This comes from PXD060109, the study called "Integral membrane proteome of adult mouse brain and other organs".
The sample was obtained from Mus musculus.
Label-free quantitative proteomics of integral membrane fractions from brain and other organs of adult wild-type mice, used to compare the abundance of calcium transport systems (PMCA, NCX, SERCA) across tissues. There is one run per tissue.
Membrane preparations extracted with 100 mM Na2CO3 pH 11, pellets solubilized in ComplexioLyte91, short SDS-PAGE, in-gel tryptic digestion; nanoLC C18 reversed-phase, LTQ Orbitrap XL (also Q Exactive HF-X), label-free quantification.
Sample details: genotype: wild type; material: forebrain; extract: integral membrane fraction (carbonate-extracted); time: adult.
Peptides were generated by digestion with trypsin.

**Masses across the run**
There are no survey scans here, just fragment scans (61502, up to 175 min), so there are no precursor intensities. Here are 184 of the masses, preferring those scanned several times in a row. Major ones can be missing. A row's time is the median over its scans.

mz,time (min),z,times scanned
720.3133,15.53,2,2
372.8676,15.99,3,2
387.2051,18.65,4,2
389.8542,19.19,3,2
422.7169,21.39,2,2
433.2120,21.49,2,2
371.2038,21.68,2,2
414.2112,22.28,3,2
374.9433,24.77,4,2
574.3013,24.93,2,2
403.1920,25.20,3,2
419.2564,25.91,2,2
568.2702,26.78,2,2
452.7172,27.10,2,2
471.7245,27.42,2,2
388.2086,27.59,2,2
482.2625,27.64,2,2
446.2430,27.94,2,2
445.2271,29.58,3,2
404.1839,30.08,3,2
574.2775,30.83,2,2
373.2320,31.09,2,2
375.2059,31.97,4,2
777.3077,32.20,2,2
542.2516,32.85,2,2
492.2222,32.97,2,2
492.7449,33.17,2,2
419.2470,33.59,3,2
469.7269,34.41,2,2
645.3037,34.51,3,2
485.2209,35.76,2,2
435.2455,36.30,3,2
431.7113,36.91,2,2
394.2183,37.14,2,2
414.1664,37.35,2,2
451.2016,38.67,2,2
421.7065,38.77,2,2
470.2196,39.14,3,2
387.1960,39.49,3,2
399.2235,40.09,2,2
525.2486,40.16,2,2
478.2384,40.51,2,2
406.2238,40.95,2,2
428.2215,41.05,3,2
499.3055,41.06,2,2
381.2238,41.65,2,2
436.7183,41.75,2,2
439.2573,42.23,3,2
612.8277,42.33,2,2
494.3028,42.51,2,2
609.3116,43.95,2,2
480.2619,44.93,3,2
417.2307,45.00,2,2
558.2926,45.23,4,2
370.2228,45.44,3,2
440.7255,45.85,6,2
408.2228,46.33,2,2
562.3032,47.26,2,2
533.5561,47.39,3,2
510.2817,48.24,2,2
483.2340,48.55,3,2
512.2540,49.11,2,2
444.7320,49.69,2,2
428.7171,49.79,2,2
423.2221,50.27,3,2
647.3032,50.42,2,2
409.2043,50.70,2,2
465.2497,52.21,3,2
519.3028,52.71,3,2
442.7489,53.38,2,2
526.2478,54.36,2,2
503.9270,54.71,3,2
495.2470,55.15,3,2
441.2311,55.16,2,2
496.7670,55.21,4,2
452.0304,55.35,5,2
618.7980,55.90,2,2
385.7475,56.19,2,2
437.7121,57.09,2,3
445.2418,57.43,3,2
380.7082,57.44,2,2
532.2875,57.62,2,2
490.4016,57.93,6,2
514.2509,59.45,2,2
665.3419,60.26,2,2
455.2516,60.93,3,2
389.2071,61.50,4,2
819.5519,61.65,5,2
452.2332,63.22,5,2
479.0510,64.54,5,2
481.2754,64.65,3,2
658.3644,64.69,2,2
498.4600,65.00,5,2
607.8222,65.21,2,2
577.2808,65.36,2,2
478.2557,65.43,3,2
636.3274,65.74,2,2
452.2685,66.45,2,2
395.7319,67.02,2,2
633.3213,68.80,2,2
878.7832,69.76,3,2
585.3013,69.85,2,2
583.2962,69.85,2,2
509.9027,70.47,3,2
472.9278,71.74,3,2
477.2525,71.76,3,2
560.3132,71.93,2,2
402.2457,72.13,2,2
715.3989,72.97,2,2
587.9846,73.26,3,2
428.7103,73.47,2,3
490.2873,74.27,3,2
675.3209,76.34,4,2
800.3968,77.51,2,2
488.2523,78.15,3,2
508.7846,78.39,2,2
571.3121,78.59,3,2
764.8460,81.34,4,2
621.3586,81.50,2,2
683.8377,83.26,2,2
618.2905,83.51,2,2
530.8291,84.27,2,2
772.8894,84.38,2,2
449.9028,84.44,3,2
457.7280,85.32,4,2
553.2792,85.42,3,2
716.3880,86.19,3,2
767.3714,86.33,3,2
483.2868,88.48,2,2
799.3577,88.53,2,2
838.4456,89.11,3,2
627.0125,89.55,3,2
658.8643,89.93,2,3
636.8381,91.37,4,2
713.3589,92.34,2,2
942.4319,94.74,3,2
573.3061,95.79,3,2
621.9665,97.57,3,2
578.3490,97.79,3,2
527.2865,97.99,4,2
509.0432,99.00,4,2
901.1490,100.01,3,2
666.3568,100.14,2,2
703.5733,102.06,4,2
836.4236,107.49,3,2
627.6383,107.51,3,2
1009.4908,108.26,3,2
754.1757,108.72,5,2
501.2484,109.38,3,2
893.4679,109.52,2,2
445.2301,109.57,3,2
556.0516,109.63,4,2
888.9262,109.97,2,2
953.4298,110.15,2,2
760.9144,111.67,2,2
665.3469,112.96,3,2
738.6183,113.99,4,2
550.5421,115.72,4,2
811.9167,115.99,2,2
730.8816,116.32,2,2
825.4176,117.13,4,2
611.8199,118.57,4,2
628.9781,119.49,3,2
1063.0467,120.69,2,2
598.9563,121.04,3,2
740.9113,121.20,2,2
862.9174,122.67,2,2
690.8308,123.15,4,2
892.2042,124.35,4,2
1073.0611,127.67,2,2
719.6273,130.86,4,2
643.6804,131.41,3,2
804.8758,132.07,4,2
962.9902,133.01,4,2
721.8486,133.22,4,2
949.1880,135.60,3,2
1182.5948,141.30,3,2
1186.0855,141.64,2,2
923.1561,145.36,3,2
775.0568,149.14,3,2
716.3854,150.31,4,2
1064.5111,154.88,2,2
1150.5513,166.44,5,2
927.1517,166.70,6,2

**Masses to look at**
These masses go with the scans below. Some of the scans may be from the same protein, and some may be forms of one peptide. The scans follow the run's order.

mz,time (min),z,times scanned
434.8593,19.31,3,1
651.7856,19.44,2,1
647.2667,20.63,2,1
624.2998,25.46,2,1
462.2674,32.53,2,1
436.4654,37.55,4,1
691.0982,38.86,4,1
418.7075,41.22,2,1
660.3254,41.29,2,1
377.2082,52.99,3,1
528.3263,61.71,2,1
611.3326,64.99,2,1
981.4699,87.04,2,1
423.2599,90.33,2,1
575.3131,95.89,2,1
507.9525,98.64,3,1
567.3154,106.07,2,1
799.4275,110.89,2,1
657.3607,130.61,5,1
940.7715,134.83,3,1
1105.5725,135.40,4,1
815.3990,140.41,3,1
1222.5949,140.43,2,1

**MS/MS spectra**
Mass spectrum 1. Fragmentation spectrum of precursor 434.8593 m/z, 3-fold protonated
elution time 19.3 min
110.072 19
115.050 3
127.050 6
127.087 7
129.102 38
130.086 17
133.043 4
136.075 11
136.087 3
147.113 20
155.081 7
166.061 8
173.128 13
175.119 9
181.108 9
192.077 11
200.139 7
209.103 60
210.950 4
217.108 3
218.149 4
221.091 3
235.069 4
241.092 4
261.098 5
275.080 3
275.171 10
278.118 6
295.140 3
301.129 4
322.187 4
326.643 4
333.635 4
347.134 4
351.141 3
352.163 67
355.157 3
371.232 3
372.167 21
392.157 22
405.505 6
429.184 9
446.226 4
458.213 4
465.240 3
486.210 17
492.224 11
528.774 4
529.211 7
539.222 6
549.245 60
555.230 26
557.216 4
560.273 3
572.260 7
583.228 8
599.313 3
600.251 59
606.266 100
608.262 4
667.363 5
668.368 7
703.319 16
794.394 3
What each peak is:
  606.266 y7
  352.163 y8(2+)
  549.245 y6
  209.103 b2
  600.251 b6
  129.102 y1-H2O
  392.157 int YGGN
  372.167 b3
  147.113 y1
  110.072 immonium H
  130.086 y1-NH3
  486.210 b5
  703.319 y8
  136.075 immonium Y
  492.224 y5
  275.171 y3
  429.184 b4
  181.108 a2
  583.228 b6-NH3
  572.260 a6
  127.087 int PG-CO
  200.139 y2-H2O
  155.081 int PG
  539.222 y12-NH3(2+)
  218.149 y2
  133.043 immonium C(cam)
  301.129 int HY
  458.213 a5
  115.050 int GG
  275.080 int GGC[Carbamidomethyl]
  221.091 int YG
Match: AHYGGNPGGGC[Carbamidomethyl]GAK
Assignment confidence: secure
Competing matches: none

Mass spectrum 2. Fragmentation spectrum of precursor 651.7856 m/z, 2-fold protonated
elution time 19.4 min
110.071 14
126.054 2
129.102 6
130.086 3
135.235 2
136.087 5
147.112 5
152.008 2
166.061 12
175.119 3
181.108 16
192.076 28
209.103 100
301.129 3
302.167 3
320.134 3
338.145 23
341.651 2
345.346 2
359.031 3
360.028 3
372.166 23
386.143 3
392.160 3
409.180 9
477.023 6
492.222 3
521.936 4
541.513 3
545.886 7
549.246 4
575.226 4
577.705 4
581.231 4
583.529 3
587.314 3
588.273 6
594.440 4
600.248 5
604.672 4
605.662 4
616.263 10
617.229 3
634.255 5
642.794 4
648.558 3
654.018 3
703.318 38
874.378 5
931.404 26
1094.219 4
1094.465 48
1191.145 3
The same neutral mass as scan 1, in a different charge state and at about the same time. Recurring here: that scan's b2, b3, b6, y1, y5, y6 and y8.
What each peak is:
  209.103 b2
  1094.465 y12
  703.318 y8
  931.404 y11
  372.166 b3
  181.108 a2
  110.071 immonium H
  616.263 y13(2+)
  409.180 y9(2+)
  129.102 y1-H2O
  147.112 y1
  600.248 b6
  874.378 y10
  549.246 y6
  301.129 int HY
  130.086 y1-NH3
  492.222 y5
Match: AHYGGNPGGGC[Carbamidomethyl]GAK
Assignment confidence: secure
Competing matches: none

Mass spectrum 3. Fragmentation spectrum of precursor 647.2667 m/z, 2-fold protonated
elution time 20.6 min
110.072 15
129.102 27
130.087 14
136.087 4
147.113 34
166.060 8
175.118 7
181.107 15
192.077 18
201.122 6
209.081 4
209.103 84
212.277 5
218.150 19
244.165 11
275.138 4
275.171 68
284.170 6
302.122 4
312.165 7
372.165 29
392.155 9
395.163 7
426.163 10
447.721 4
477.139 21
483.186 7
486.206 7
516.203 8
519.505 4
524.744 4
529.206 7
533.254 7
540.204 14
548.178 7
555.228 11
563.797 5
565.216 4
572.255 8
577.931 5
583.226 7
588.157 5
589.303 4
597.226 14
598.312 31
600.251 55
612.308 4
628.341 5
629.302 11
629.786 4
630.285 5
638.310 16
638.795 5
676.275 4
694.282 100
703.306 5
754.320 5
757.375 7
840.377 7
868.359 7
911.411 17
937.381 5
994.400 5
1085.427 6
Compared with scan 1, the neutral mass is about 9.04 Da lighter. The peaks in common include scan 1's b2, b3, b5, b6, y1, y2 and y3. Shifted by that mass: scan 1's y5 to 483.186, y6 to 540.204, y7 to 597.226, y8 to 694.282.
What each peak is:
  694.282 y8
  209.103 b2
  275.171 y3
  600.251 b6
  147.113 y1
  372.165 b3
  129.102 y1-H2O
  477.139 int PGGGC[Trioxidation]G
  218.150 y2
  110.072 immonium H
  181.107 a2
  540.204 y6
  597.226 y7
  130.087 y1-NH3
  426.163 y4
  392.155 int YGGN
  572.255 a6
  486.206 b5
  840.377 a10
  868.359 b10
  483.186 y5
  583.226 b6-NH3
  1085.427 y12
  201.122 y2-NH3
  754.320 b8
  565.216 b13-H2O(2+)
Match: AHYGGNPGGGC[Trioxidation]GAK
Assignment confidence: probable
Competing matches: none

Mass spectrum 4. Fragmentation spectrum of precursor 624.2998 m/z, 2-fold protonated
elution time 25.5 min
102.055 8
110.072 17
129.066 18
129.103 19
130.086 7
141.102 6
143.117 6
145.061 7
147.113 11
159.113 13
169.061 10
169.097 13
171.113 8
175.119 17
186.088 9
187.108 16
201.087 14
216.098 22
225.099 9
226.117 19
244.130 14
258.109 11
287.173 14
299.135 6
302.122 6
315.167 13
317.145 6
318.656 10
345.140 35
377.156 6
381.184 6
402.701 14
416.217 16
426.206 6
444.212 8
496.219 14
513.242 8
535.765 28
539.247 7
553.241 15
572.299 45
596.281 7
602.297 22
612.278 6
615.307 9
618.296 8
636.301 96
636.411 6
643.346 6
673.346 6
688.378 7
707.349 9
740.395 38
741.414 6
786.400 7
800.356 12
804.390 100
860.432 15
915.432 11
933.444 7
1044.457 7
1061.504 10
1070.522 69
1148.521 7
What each peak is:
  804.390 y8
  636.301 y6
  740.395 y8-CH4SO
  345.140 int SGAE
  216.098 int SGA
  129.103 y1-H2O
  226.117 b3-H2O
  129.066 int GA
  187.108 b2
  416.217 a5
  287.173 a4
  402.701 y8(2+)
  244.130 b3
  201.087 int AE
  169.097 b2-H2O
  315.167 b4
  159.113 a2
  258.109 int GAE
  147.113 y1
  915.432 y9-H2O
  1061.504 y11
  318.656 y6(2+)
  707.349 y7
  102.055 immonium E
  444.212 b5
  618.296 y6-H2O
  1148.521 y12
  933.444 y9
  130.086 y1-NH3
  1044.457 y11-NH3
  145.061 int SG
  539.247 y5
  643.346 y7-CH4SO
  381.184 y3
  426.206 b5-H2O
Match: VSGAEPAPGTM[Oxidation]SK
Assignment confidence: secure
Competing matches: none

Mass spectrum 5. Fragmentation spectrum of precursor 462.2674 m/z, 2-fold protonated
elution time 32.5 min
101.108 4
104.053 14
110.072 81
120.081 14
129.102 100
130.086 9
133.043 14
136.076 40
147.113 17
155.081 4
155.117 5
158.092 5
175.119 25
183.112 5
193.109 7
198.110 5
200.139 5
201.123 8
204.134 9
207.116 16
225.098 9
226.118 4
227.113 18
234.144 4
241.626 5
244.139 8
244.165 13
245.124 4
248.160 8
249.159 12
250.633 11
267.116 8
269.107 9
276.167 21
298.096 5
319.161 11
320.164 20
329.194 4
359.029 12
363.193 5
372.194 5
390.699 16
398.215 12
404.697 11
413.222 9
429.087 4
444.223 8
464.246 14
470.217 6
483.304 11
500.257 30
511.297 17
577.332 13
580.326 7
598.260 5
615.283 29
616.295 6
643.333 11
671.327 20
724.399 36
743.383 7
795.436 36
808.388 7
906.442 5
What each peak is:
  724.399 y6
  795.436 y7
  175.119 y1
  276.167 y2
  464.246 y4
  120.081 immonium F
  577.332 y5
  200.139 b2
  158.092 y1-NH3
  183.112 b2-NH3
  101.108 a1
  329.194 b3-H2O
Match: KAFITSTR
Assignment confidence: secure
Competing matches: none
Looks chimeric with: SRPGLC[Carbamidomethyl]HMYKDSHTR [z=4] - b2 244.139, b4 398.215, y4 500.257, b5 511.297, y5 615.283, b6 671.327, y6 743.383, b7 808.388, y7 906.442

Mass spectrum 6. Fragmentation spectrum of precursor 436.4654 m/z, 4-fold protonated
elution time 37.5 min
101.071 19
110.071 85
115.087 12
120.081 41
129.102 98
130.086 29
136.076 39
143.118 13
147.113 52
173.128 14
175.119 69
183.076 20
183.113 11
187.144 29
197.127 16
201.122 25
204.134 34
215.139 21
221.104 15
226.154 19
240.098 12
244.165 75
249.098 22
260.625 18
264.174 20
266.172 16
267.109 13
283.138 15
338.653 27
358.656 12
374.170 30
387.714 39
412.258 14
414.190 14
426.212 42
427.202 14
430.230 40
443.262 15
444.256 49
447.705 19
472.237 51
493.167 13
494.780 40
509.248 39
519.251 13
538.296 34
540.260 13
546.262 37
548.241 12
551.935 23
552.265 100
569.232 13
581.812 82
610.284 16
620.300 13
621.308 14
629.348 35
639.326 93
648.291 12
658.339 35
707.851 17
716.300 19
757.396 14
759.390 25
What each peak is:
  639.326 y11(2+)
  110.071 immonium H
  581.812 y10(2+)
  175.119 y1
  472.237 y12(3+)
  444.256 y7(2+)
  494.780 y8(2+)
  387.714 y6(2+)
  538.296 y9(2+)
  183.076 b2-NH3
  101.071 immonium Q
  707.851 y12(2+)
  266.172 y4(2+)
  757.396 y6-NH3
Match: AQEHDSSTLNESIRR
Assignment confidence: secure
Competing matches: none

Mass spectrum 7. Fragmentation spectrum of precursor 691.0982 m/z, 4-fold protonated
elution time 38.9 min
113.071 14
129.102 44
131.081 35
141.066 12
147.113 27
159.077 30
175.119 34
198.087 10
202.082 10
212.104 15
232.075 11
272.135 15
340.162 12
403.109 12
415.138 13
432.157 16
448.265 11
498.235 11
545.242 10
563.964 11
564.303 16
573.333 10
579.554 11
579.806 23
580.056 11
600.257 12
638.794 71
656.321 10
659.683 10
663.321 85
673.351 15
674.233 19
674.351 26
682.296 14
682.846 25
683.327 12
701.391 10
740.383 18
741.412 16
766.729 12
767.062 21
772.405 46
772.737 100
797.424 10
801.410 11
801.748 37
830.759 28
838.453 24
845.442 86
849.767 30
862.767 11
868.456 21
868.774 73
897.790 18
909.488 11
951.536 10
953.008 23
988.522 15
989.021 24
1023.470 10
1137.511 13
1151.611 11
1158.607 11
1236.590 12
What each peak is:
  772.737 y22(3+) 13C
  845.442 y16(2+)
  772.405 y22(3+)
  131.081 a2
  175.119 y1
  159.077 b2
  989.021 y19(2+) 13C
  953.008 y18(2+)
  564.303 y16(3+) 13C
  988.522 y19(2+)
  141.066 b2-H2O
  340.162 int PNQ
  498.235 int PNQAS
  909.488 y17(2+)
  563.964 y16(3+)
  202.082 int SGG
  198.087 b3-H2O
Match: ASGGSSPNQASKPSASLSSHNRPPVQGR
Assignment confidence: probable
Competing matches: none

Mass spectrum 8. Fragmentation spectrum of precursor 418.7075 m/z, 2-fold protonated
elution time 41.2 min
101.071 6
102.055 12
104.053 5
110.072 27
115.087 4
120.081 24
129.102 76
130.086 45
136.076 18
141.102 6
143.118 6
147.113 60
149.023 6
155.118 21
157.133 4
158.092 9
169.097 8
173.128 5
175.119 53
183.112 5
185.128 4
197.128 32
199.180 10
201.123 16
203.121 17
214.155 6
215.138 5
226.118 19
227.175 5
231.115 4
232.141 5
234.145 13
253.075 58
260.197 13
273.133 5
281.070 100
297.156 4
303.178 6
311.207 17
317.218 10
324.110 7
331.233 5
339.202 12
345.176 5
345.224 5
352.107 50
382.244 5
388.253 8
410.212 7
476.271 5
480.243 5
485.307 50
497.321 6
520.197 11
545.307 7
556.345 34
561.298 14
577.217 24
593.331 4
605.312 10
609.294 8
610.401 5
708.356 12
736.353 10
What each peak is:
  281.070 b2
  129.102 y1-H2O
  147.113 y1
  253.075 a2
  485.307 y5
  352.107 b3
  130.086 y1-NH3
  556.345 y6
  110.072 immonium H
  577.217 b6
  226.118 int PAG
  260.197 y2
  339.202 int PAGL
  520.197 b5
  317.218 y3
  169.097 int AP
  388.253 y4
  324.110 a3
  141.102 int AP-CO
  297.156 int APAG
Match: C[Pyro-carbamidomethyl]HAPAGLK
Assignment confidence: favoured
Competing matches: none

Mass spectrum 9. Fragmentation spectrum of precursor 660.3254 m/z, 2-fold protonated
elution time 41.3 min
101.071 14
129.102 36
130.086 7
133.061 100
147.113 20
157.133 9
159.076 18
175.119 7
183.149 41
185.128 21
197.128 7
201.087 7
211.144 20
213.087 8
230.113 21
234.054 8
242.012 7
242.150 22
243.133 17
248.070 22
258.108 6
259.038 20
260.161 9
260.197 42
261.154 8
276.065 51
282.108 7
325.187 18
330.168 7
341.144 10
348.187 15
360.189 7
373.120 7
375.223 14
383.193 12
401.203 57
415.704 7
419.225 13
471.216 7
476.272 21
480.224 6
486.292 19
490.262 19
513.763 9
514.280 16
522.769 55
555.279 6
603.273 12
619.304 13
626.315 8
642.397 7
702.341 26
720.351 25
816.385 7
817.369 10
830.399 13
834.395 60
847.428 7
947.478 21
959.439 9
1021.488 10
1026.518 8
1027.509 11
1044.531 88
What each peak is:
  702.341 b7
  242.150 y2-H2O
  243.133 y2-NH3
  101.071 immonium Q
  830.399 b8
  603.273 b6
  959.439 b9
  260.161 y2
  360.189 b4
  415.704 b8(2+)
  471.216 b5-H2O
  480.224 b9(2+)
Match: SGSKENVQETQI
Assignment confidence: probable
Competing matches: none
Looks chimeric with: DC[Carbamidomethyl]PLNTEAASNK [z=2] - y1 147.113, y2 261.154, b2 276.065, y3 348.187, b3 373.120, y4 419.225, y5 490.262, y6 619.304, y7 720.351, y8 834.395, y9 947.478, y10 1044.531

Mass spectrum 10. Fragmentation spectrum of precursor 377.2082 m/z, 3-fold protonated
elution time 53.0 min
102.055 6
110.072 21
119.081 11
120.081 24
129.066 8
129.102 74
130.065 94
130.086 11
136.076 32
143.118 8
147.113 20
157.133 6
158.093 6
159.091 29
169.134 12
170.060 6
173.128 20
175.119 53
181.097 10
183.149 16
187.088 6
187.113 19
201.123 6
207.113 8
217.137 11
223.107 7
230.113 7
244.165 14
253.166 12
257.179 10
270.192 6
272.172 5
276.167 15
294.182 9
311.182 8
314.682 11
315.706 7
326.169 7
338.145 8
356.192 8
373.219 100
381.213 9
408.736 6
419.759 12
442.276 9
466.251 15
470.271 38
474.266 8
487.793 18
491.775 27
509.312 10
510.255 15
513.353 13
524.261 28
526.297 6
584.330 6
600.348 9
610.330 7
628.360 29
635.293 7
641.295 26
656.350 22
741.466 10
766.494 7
What each peak is:
  373.219 y3
  175.119 y1
  470.271 b4
  628.360 a5
  159.091 immonium W
  656.350 b5
  187.113 y3(2+)
  276.167 y2
  253.166 b2-NH3
  442.276 a4
  474.266 y4
  356.192 y3-NH3
  102.055 immonium E
  270.192 b2
  158.093 y1-NH3
Match: LRAEWTPTR
Assignment confidence: secure
Competing matches: none

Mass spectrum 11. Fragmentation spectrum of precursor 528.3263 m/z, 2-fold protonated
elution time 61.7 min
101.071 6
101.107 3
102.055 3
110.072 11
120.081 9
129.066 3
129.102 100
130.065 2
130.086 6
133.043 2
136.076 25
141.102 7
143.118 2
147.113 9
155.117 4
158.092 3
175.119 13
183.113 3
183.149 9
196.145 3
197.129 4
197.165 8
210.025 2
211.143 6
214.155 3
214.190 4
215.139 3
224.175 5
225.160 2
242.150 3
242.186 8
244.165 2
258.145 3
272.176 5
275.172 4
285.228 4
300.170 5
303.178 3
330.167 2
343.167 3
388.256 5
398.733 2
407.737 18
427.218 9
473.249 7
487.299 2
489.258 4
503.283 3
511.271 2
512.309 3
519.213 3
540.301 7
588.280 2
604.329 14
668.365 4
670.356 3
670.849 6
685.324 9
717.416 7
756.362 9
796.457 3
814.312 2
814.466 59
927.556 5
What each peak is:
  129.102 y1-H2O
  814.466 y7
  407.737 y7(2+)
  604.329 y5
  147.113 y1
  427.218 int PLTD
  242.186 b2
  540.301 int PLTDL
  717.416 y6
  101.071 immonium Q
  130.086 y1-NH3
  388.256 y3
  224.175 b2-H2O
  927.556 y8
  275.172 y2
  668.365 int PLTDLQ
  214.190 a2
  503.283 y4
  796.457 y7-H2O
  101.107 a1
  258.145 y2-NH3
  225.160 b2-NH3
  398.733 y7-H2O(2+)
  330.167 int LTD
Match: KLPLTDLQK
Assignment confidence: secure
Competing matches: none

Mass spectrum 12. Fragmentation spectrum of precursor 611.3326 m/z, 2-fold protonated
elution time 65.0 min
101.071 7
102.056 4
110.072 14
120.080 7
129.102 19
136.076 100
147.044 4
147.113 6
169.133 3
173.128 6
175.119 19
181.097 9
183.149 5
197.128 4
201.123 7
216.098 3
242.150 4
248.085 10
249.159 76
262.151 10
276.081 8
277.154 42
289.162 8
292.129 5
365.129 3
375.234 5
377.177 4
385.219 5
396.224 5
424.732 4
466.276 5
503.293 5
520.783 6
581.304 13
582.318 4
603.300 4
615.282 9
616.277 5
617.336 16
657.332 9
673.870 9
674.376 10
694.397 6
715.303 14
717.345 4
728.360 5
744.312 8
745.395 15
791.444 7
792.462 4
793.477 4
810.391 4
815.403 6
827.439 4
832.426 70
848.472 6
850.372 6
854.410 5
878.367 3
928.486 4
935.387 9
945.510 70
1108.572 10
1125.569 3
What each peak is:
  136.076 immonium Y
  249.159 a2
  832.426 y7
  945.510 y8
  277.154 b2
  175.119 y1
  617.336 y5
  745.395 y6
  262.151 y2
  1108.572 y9
  201.123 int LS
  101.071 immonium Q
  815.403 y7-NH3
  173.128 int LS-CO
  503.293 y4
  375.234 y3
  928.486 y8-NH3
  242.150 int QI
  216.098 int SQ
Match: LYLSQNQISR
Assignment confidence: secure
Competing matches: none

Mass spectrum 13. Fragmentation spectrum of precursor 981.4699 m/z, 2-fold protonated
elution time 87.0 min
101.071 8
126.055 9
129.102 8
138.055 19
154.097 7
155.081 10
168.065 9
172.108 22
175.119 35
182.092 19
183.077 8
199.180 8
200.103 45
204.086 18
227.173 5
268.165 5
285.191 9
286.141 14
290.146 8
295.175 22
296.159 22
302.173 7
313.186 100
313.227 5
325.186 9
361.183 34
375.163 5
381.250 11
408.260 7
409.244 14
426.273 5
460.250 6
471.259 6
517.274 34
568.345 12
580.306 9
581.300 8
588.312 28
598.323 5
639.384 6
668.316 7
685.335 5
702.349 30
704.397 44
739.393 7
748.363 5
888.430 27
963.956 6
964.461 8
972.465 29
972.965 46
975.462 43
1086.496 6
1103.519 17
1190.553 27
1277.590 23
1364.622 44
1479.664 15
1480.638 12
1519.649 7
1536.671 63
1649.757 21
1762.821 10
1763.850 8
What each peak is:
  313.186 b3
  1536.671 y15
  972.965 parent-NH3(2+)
  200.103 b2
  1364.622 y13
  975.462 y9
  175.119 y1
  517.274 y5
  361.183 y3
  702.349 y7
  972.465 parent-H2O(2+)
  588.312 y6
  1190.553 y11
  888.430 y8
  1277.590 y12
  296.159 b3-NH3
  295.175 b3-H2O
  172.108 a2
  1649.757 y16
  182.092 b2-H2O
  1103.519 y10
  1479.664 y14
  409.244 b4-NH3
  286.141 int LGD
  1762.821 y17
  285.191 a3
  580.306 b6-H2O
  199.180 int LL-CO
  290.146 y2
  101.071 a1
  183.077 b2-NH3
  581.300 b6-NH3
  668.316 b7-NH3
  1519.649 y15-NH3
  408.260 b4-H2O
  460.250 y4
  1086.496 y10-NH3
  227.173 int LL
  685.335 y7-NH3
  426.273 b4
  598.323 b6
Match: QALLGDSSSQSWNAGVADR
Assignment confidence: secure
Competing matches: none

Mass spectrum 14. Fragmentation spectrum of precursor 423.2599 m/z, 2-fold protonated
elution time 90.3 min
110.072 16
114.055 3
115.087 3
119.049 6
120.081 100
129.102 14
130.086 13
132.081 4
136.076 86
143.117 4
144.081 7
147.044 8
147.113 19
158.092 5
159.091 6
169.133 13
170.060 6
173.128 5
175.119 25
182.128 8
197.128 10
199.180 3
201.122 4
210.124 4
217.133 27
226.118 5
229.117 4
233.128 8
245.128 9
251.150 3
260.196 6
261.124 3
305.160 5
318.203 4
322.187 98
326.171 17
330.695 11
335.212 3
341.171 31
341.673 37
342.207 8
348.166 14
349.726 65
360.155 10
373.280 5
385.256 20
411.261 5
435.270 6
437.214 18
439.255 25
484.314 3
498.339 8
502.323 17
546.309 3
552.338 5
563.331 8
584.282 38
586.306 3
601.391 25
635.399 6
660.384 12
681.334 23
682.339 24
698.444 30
What each peak is:
  120.081 immonium F
  349.726 y6(2+)
  698.444 y6
  217.133 a2
  601.391 y5
  439.255 int PVEL
  147.113 y1
  326.171 int PVE
  502.323 y4
  129.102 y1-H2O
  130.086 y1-NH3
  245.128 b2
  260.196 y2
  552.338 int PVELI
  373.280 y3
  484.314 y4-H2O
Match: FPVELIK
Assignment confidence: secure
Competing matches: none

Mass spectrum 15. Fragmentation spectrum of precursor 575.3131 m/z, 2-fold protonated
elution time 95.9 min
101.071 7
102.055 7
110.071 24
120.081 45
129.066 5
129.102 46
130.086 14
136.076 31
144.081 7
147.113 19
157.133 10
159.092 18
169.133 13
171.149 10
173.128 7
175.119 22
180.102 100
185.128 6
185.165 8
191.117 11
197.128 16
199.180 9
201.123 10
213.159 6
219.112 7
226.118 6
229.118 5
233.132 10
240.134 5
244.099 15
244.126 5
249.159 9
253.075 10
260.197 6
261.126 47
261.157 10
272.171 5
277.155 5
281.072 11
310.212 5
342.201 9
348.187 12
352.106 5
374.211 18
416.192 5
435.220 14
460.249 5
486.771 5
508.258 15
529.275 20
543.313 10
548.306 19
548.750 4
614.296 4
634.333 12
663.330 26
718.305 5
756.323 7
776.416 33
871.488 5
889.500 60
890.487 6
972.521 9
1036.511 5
What each peak is:
  889.500 y8
  261.126 b2
  129.102 y1-H2O
  776.416 y7
  663.330 y6
  548.306 y5
  147.113 y1
  374.211 b3
  197.128 b2-CH4SO
  130.086 y1-NH3
  435.220 y4
  348.187 y3
  261.157 y2
  543.313 parent-CH4SO(2+)
  233.132 a2
  342.201 int LLD
  871.488 y8-H2O
  310.212 b3-CH4SO
  244.126 y2-NH3
Match: LM[Oxidation]LLDLSSNK
Assignment confidence: secure
Competing matches: none

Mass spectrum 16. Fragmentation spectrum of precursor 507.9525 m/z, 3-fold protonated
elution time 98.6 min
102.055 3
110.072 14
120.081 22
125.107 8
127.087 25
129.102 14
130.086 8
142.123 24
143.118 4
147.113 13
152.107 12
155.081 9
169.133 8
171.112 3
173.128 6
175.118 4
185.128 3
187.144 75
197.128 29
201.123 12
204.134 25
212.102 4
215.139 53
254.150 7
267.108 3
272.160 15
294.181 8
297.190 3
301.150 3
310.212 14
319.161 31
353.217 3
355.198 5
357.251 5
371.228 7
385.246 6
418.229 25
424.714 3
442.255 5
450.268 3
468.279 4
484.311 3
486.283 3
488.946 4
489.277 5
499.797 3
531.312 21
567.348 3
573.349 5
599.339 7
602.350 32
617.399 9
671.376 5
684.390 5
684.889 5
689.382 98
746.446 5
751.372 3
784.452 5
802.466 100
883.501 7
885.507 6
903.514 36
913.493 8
What each peak is:
  204.134 y3(2+)
  127.087 a2
  120.081 immonium F
  110.072 immonium H
  129.102 y1-H2O
  147.113 y1
  617.399 y5
  155.081 b2
  294.181 y2
  130.086 y1-NH3
  599.339 y10(2+)
  883.501 y7
  684.889 y12(2+) 13C
  684.390 y12(2+)
  489.277 y13(3+) 13C
  746.446 y6
  442.255 y7(2+)
  488.946 y13(3+)
  212.102 b3
  102.055 immonium E
Match: GPGLNSIHEPLLFK
Assignment confidence: secure
Competing matches: none
Looks chimeric with: LTLSALVDGK [z=2] - b2 215.139, y3 319.161, y4 418.229, y5 531.312, y6 602.350, y7 689.382, y8 802.466, y9 903.514

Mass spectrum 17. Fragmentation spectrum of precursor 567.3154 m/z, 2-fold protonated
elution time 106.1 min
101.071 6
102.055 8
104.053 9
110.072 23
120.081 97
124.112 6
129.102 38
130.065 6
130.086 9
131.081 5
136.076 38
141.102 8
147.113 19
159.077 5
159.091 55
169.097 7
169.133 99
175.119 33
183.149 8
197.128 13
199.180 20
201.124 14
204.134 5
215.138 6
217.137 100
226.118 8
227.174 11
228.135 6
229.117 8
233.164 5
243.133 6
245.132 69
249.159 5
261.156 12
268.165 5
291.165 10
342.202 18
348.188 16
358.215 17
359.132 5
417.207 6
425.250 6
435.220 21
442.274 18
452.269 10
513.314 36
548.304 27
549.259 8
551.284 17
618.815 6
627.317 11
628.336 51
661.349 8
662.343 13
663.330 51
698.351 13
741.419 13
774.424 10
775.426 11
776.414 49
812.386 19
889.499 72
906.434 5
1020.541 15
Relative to scan 15, this peptide measures about 16.00 Da lighter. Shared peaks include that scan's y1, y2, y3, y4, y5, y6, y7 and y8. Shifted by that mass: scan 15's b2 to 245.132, b3 to 358.215.
What each peak is:
  217.137 a2
  889.499 y8
  245.132 b2
  663.330 y6
  776.414 y7
  129.102 y1-H2O
  548.304 y5
  435.220 y4
  147.113 y1
  342.202 int LLD
  358.215 b3
  348.188 y3
  1020.541 y9
  261.156 y2
  104.053 immonium M
  130.086 y1-NH3
  417.207 y4-H2O
Match: LMLLDLSSNK
Assignment confidence: secure
Competing matches: none

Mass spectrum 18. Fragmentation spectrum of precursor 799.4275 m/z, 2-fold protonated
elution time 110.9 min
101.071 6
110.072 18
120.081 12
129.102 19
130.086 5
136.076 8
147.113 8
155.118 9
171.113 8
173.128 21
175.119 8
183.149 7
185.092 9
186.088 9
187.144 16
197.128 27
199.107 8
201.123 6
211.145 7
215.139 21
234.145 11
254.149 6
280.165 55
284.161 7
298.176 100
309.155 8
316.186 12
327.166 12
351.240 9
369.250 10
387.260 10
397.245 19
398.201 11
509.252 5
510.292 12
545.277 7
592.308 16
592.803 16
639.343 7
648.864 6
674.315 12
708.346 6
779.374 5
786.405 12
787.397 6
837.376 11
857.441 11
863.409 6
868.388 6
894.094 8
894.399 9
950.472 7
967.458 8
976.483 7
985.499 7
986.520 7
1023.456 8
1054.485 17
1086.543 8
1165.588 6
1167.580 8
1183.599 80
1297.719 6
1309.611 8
What each peak is:
  298.176 b3-H2O
  1183.599 y10
  197.128 b2-H2O
  173.128 int TV-CO
  215.139 b2
  129.102 y1-H2O
  397.245 b4-H2O
  187.144 a2
  592.308 y10(2+)
  316.186 b3
  120.081 immonium F
  510.292 y4
  786.405 y6
  327.166 int PTQ
  674.315 int PTQAFE
  857.441 y7
  398.201 int PTQA
  234.145 y2
  199.107 int PT
  309.155 int PTQ-H2O
  171.113 int PT-CO
  147.113 y1
  1086.543 y9
  136.076 immonium Y
  985.499 y8
  639.343 y5
  201.123 int TV
  1165.588 y10-H2O
  101.071 immonium Q
  130.086 y1-NH3
Match: LTTVPTQAFEYLSK
Assignment confidence: secure
Competing matches: none

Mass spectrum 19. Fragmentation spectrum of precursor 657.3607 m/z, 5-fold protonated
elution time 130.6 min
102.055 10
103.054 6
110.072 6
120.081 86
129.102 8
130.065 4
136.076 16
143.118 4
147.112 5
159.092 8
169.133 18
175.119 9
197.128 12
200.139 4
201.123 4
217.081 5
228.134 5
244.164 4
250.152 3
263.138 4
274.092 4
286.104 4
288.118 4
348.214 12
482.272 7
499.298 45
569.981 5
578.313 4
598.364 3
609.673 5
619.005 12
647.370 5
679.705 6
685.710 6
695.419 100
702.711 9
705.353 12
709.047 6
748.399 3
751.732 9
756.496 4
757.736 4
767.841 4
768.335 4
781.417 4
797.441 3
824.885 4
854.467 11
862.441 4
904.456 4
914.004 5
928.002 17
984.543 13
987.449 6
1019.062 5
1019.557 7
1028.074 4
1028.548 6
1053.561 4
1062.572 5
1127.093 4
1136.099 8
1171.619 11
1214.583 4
What each peak is:
  695.419 y6
  120.081 immonium F
  499.298 y4
  928.002 b16(2+)
  984.543 b17(2+)
  348.214 y6(2+)
  619.005 b16(3+)
  197.128 b2-H2O
  1171.619 b21(2+)
  854.467 b15(2+)
  102.055 immonium E
  175.119 y1
  1136.099 b20(2+)
  1019.557 b18-H2O(2+) 13C
  482.272 y4-NH3
  685.710 b18(3+)
  110.072 immonium H
  217.081 int SE
  228.134 int NL
  1062.572 b19-H2O(2+)
  1019.062 b18-H2O(2+)
  569.981 b15(3+)
  781.417 b21(3+)
  201.123 int SL
  1127.093 b20-H2O(2+)
  288.118 int SEA
  757.736 b20(3+)
  200.139 int NL-CO
  797.441 b14(2+)
  250.152 y4(2+)
  598.364 y5
Match: LTNLHSLLLSHNHLNFISSEAFVPVPNLR
Assignment confidence: probable
Competing matches: none

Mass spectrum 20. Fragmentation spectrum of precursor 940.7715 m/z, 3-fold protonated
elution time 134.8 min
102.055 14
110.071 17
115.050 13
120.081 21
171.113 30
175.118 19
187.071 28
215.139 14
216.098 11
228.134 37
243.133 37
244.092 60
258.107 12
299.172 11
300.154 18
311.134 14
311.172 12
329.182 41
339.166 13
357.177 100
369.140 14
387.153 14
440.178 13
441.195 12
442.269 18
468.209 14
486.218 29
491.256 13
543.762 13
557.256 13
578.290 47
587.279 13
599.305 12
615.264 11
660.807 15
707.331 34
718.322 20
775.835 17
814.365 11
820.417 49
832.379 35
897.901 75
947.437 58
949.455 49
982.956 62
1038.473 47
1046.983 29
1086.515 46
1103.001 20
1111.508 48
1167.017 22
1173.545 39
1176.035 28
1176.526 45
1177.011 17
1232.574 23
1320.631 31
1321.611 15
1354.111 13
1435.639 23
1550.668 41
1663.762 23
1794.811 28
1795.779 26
What each peak is:
  357.177 b4
  897.901 y15(2+)
  982.956 y17(2+)
  244.092 int GGE
  947.437 y16(2+)
  949.455 y8
  820.417 y7
  1111.508 y19(2+)
  578.290 y5
  1038.473 y18-NH3(2+)
  1086.515 y9
  1550.668 y13
  329.182 a4
  1173.545 y10
  243.133 int EL
  228.134 b3
  832.379 y14(2+)
  707.331 y6
  1320.631 y11
  171.113 b2
  1046.983 y18(2+)
  1176.035 y20(2+)
  1794.811 y15
  187.071 int GE
  1232.574 y21(2+)
  1435.639 y12
  1663.762 y14
  1167.017 y20-H2O(2+)
  120.081 immonium F
  718.322 y12(2+)
  1103.001 y19-NH3(2+)
  175.118 y1
  300.154 int GEL
  775.835 y13(2+)
  110.071 immonium H
  660.807 y11(2+)
  102.055 immonium E
  387.153 int EEQ
  215.139 int EL-CO
  369.140 int EEQ-H2O
  543.762 y9(2+)
  339.166 b4-H2O
  491.256 y4
  587.279 y10(2+)
  115.050 int GG
  1354.111 y24(2+)
  599.305 b6
  258.107 int EQ
  299.172 int QAV
  216.098 int QS
Match: IGGELEEQAVMLDDFSHELESTQSR
Assignment confidence: secure
Competing matches: none

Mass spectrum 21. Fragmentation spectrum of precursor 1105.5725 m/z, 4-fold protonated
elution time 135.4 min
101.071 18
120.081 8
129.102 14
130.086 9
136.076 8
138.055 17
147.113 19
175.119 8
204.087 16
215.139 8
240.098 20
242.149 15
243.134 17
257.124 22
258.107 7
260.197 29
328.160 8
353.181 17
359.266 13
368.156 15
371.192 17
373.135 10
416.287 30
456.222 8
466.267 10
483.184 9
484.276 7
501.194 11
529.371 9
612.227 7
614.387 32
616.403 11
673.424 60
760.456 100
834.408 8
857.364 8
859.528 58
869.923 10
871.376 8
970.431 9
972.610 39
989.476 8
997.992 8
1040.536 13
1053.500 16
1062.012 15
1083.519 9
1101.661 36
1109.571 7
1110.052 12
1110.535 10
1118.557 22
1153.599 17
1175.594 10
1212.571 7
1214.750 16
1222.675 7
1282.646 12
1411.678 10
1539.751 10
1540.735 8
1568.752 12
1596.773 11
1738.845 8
What each peak is:
  760.456 y8
  673.424 y7
  859.528 y9
  972.610 y10
  1101.661 y11
  416.287 y4
  260.197 y2
  257.124 int QQ
  1118.557 b19(2+)
  240.098 int EQ-H2O
  147.113 y1
  101.071 immonium Q
  353.181 b3-H2O
  371.192 b3
  1153.599 b10
  243.134 b2
  1053.500 b18-NH3(2+)
  1062.012 b18(2+)
  242.149 int LQ
  129.102 y1-H2O
  359.266 y3
  1282.646 b11
  616.403 y6
  501.194 int EQQD
  466.267 b4-H2O
  1411.678 b12
  373.135 int QDE
  1539.751 b13
  869.923 b15(2+)
  529.371 y5
  130.086 y1-NH3
  215.139 a2
  1738.845 b15
  997.992 b17(2+)
  834.408 b14(2+)
  328.160 int QQA
  120.081 immonium F
  456.222 int QQAQ
  989.476 b17-NH3(2+)
  258.107 int EQ
  484.276 b4
Match: ELQLANSHFIEEQQAQQQLIVEQQDEQLELVSGSIGVLK
Assignment confidence: secure
Competing matches: none

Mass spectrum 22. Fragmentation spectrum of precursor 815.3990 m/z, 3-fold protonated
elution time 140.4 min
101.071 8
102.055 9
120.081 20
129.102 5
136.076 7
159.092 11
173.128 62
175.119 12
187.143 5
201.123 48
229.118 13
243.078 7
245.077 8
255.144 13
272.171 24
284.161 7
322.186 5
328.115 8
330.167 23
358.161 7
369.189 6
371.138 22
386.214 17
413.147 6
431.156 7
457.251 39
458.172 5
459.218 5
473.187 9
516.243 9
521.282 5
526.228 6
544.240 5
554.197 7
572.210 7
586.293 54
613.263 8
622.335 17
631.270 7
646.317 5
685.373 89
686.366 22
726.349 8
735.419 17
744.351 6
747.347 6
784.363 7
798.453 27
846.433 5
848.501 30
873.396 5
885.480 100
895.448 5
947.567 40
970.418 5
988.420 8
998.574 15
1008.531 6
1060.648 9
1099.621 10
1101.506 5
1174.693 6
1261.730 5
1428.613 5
What each peak is:
  885.480 y8
  685.373 y6
  173.128 a2
  586.293 y5
  201.123 b2
  457.251 y4
  798.453 y7
  272.171 y2
  330.167 b3
  386.214 y3
  998.574 y9
  255.144 y2-NH3
  229.118 int DL
  175.119 y1
  159.092 immonium W
  1099.621 y10
  102.055 immonium E
  473.187 int DLED
  516.243 b4
  613.263 b5-H2O
  726.349 b6-H2O
  988.420 b8
  245.077 int ED
  358.161 int DLE
  431.156 int EWD
  631.270 b5
  413.147 int EWD-H2O
  744.351 b6
  369.189 y3-NH3
  544.240 int IEWD
  873.396 b7
  1101.506 b9
  1428.613 b12-H2O
  970.418 b8-H2O
Match: SIEWDLEDLDETISIVEANPR
Assignment confidence: secure
Competing matches: none

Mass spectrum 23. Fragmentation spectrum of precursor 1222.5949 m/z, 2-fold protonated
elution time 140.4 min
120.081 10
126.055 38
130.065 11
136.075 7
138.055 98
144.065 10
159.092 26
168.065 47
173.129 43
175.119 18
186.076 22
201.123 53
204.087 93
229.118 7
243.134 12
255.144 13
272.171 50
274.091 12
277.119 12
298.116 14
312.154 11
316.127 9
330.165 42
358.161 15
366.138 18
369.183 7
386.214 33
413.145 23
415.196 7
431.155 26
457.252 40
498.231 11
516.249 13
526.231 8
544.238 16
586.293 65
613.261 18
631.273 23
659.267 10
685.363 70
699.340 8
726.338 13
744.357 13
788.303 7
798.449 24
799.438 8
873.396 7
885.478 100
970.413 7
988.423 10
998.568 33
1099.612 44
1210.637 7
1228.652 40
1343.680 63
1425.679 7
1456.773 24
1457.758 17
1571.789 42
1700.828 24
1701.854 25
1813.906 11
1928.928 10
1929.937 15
Same neutral mass as scan 22, at another charge and at about the same time. The peaks in common include that scan's y3, y4, y5, y6, y7, y8, y9 and y10.
What each peak is:
  885.478 y8
  685.363 y6
  586.293 y5
  1343.680 y12
  201.123 b2
  272.171 y2
  1099.612 y10
  173.129 a2
  1571.789 y14
  330.165 b3
  1228.652 y11
  457.252 y4
  998.568 y9
  386.214 y3
  159.092 immonium W
  431.155 int EWD
  1456.773 y13
  1700.828 y15
  798.449 y7
  413.145 int EWD-H2O
  631.273 b5
  613.261 b5-H2O
  175.119 y1
  544.238 int IEWD
  358.161 int DLE
  1929.937 y17 13C
  298.116 int EW-H2O
  744.357 b6
  726.338 b6-H2O
  255.144 y2-NH3
  516.249 b4
  243.134 int IE
  498.231 b4-H2O
  1813.906 y16
  312.154 b3-H2O
  1928.928 y17
  988.423 b8
  316.127 int EW
  1210.637 y11-H2O
  229.118 int DL
  415.196 int WDL
  873.396 b7
  970.413 b8-H2O
  369.183 y3-NH3
Match: SIEWDLEDLDETISIVEANPR
Assignment confidence: secure
Competing matches: none

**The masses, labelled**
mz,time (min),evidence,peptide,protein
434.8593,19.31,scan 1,AHYGGNPGGGC[Carbamidomethyl]GAK,Lrrc4b
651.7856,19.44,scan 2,AHYGGNPGGGC[Carbamidomethyl]GAK,Lrrc4b
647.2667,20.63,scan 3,AHYGGNPGGGC[Trioxidation]GAK,Lrrc4b
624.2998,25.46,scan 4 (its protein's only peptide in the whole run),VSGAEPAPGTM[Oxidation]SK,Il1rap (or a close relative) (rests on one peptide)
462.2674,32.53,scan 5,KAFITSTR,Stx6
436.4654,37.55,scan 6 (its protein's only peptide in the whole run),AQEHDSSTLNESIRR,Yipf6 (rests on one peptide)
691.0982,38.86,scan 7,ASGGSSPNQASKPSASLSSHNRPPVQGR,Syn3
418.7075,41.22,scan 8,C[Pyro-carbamidomethyl]HAPAGLK (uncertain),"Lrrc4b, if the peptide is right"
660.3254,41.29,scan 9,SGSKENVQETQI,Lrrc4b
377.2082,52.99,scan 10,LRAEWTPTR,Amigo1
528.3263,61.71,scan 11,KLPLTDLQK,Amigo1
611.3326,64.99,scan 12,LYLSQNQISR,Amigo1
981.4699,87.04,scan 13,QALLGDSSSQSWNAGVADR,Stx6
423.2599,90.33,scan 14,FPVELIK,Amigo1
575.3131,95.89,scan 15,LM[Oxidation]LLDLSSNK,Amigo1
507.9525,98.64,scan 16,GPGLNSIHEPLLFK,Lrrc4b
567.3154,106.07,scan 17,LMLLDLSSNK,Amigo1
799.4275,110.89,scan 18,LTTVPTQAFEYLSK,Lrrc4b
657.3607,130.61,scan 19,LTNLHSLLLSHNHLNFISSEAFVPVPNLR,Amigo1
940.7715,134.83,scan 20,IGGELEEQAVMLDDFSHELESTQSR,Stx6
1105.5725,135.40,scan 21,ELQLANSHFIEEQQAQQQLIVEQQDEQLELVSGSIGVLK,Stx6
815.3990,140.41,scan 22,SIEWDLEDLDETISIVEANPR,Stx6
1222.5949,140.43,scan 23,SIEWDLEDLDETISIVEANPR,Stx6

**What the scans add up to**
- Scans 1, 2, 3, 9, 16 and 18: 4 peptides of Leucine-rich repeat-containing protein 4B (Lrrc4b, P0C192). These scans cover residues 148-161 and 670-709 of its 709 residues. Scan 8 may belong here too.
- Scans 5, 13, 20, 21, 22 and 23: 5 peptides of Syntaxin-6 (Stx6, Q9JKK1). These scans cover residues 56-76, 89-96, 121-139, 146-184 and 190-214 of its 255 residues.
- Scans 10, 11, 12, 14, 15, 17 and 19: 6 peptides of Amphoterin-induced protein 1 (Amigo1, Q80ZD8). These scans cover residues 76-113, 163-179, 187-196 and 199-207 of its 492 residues.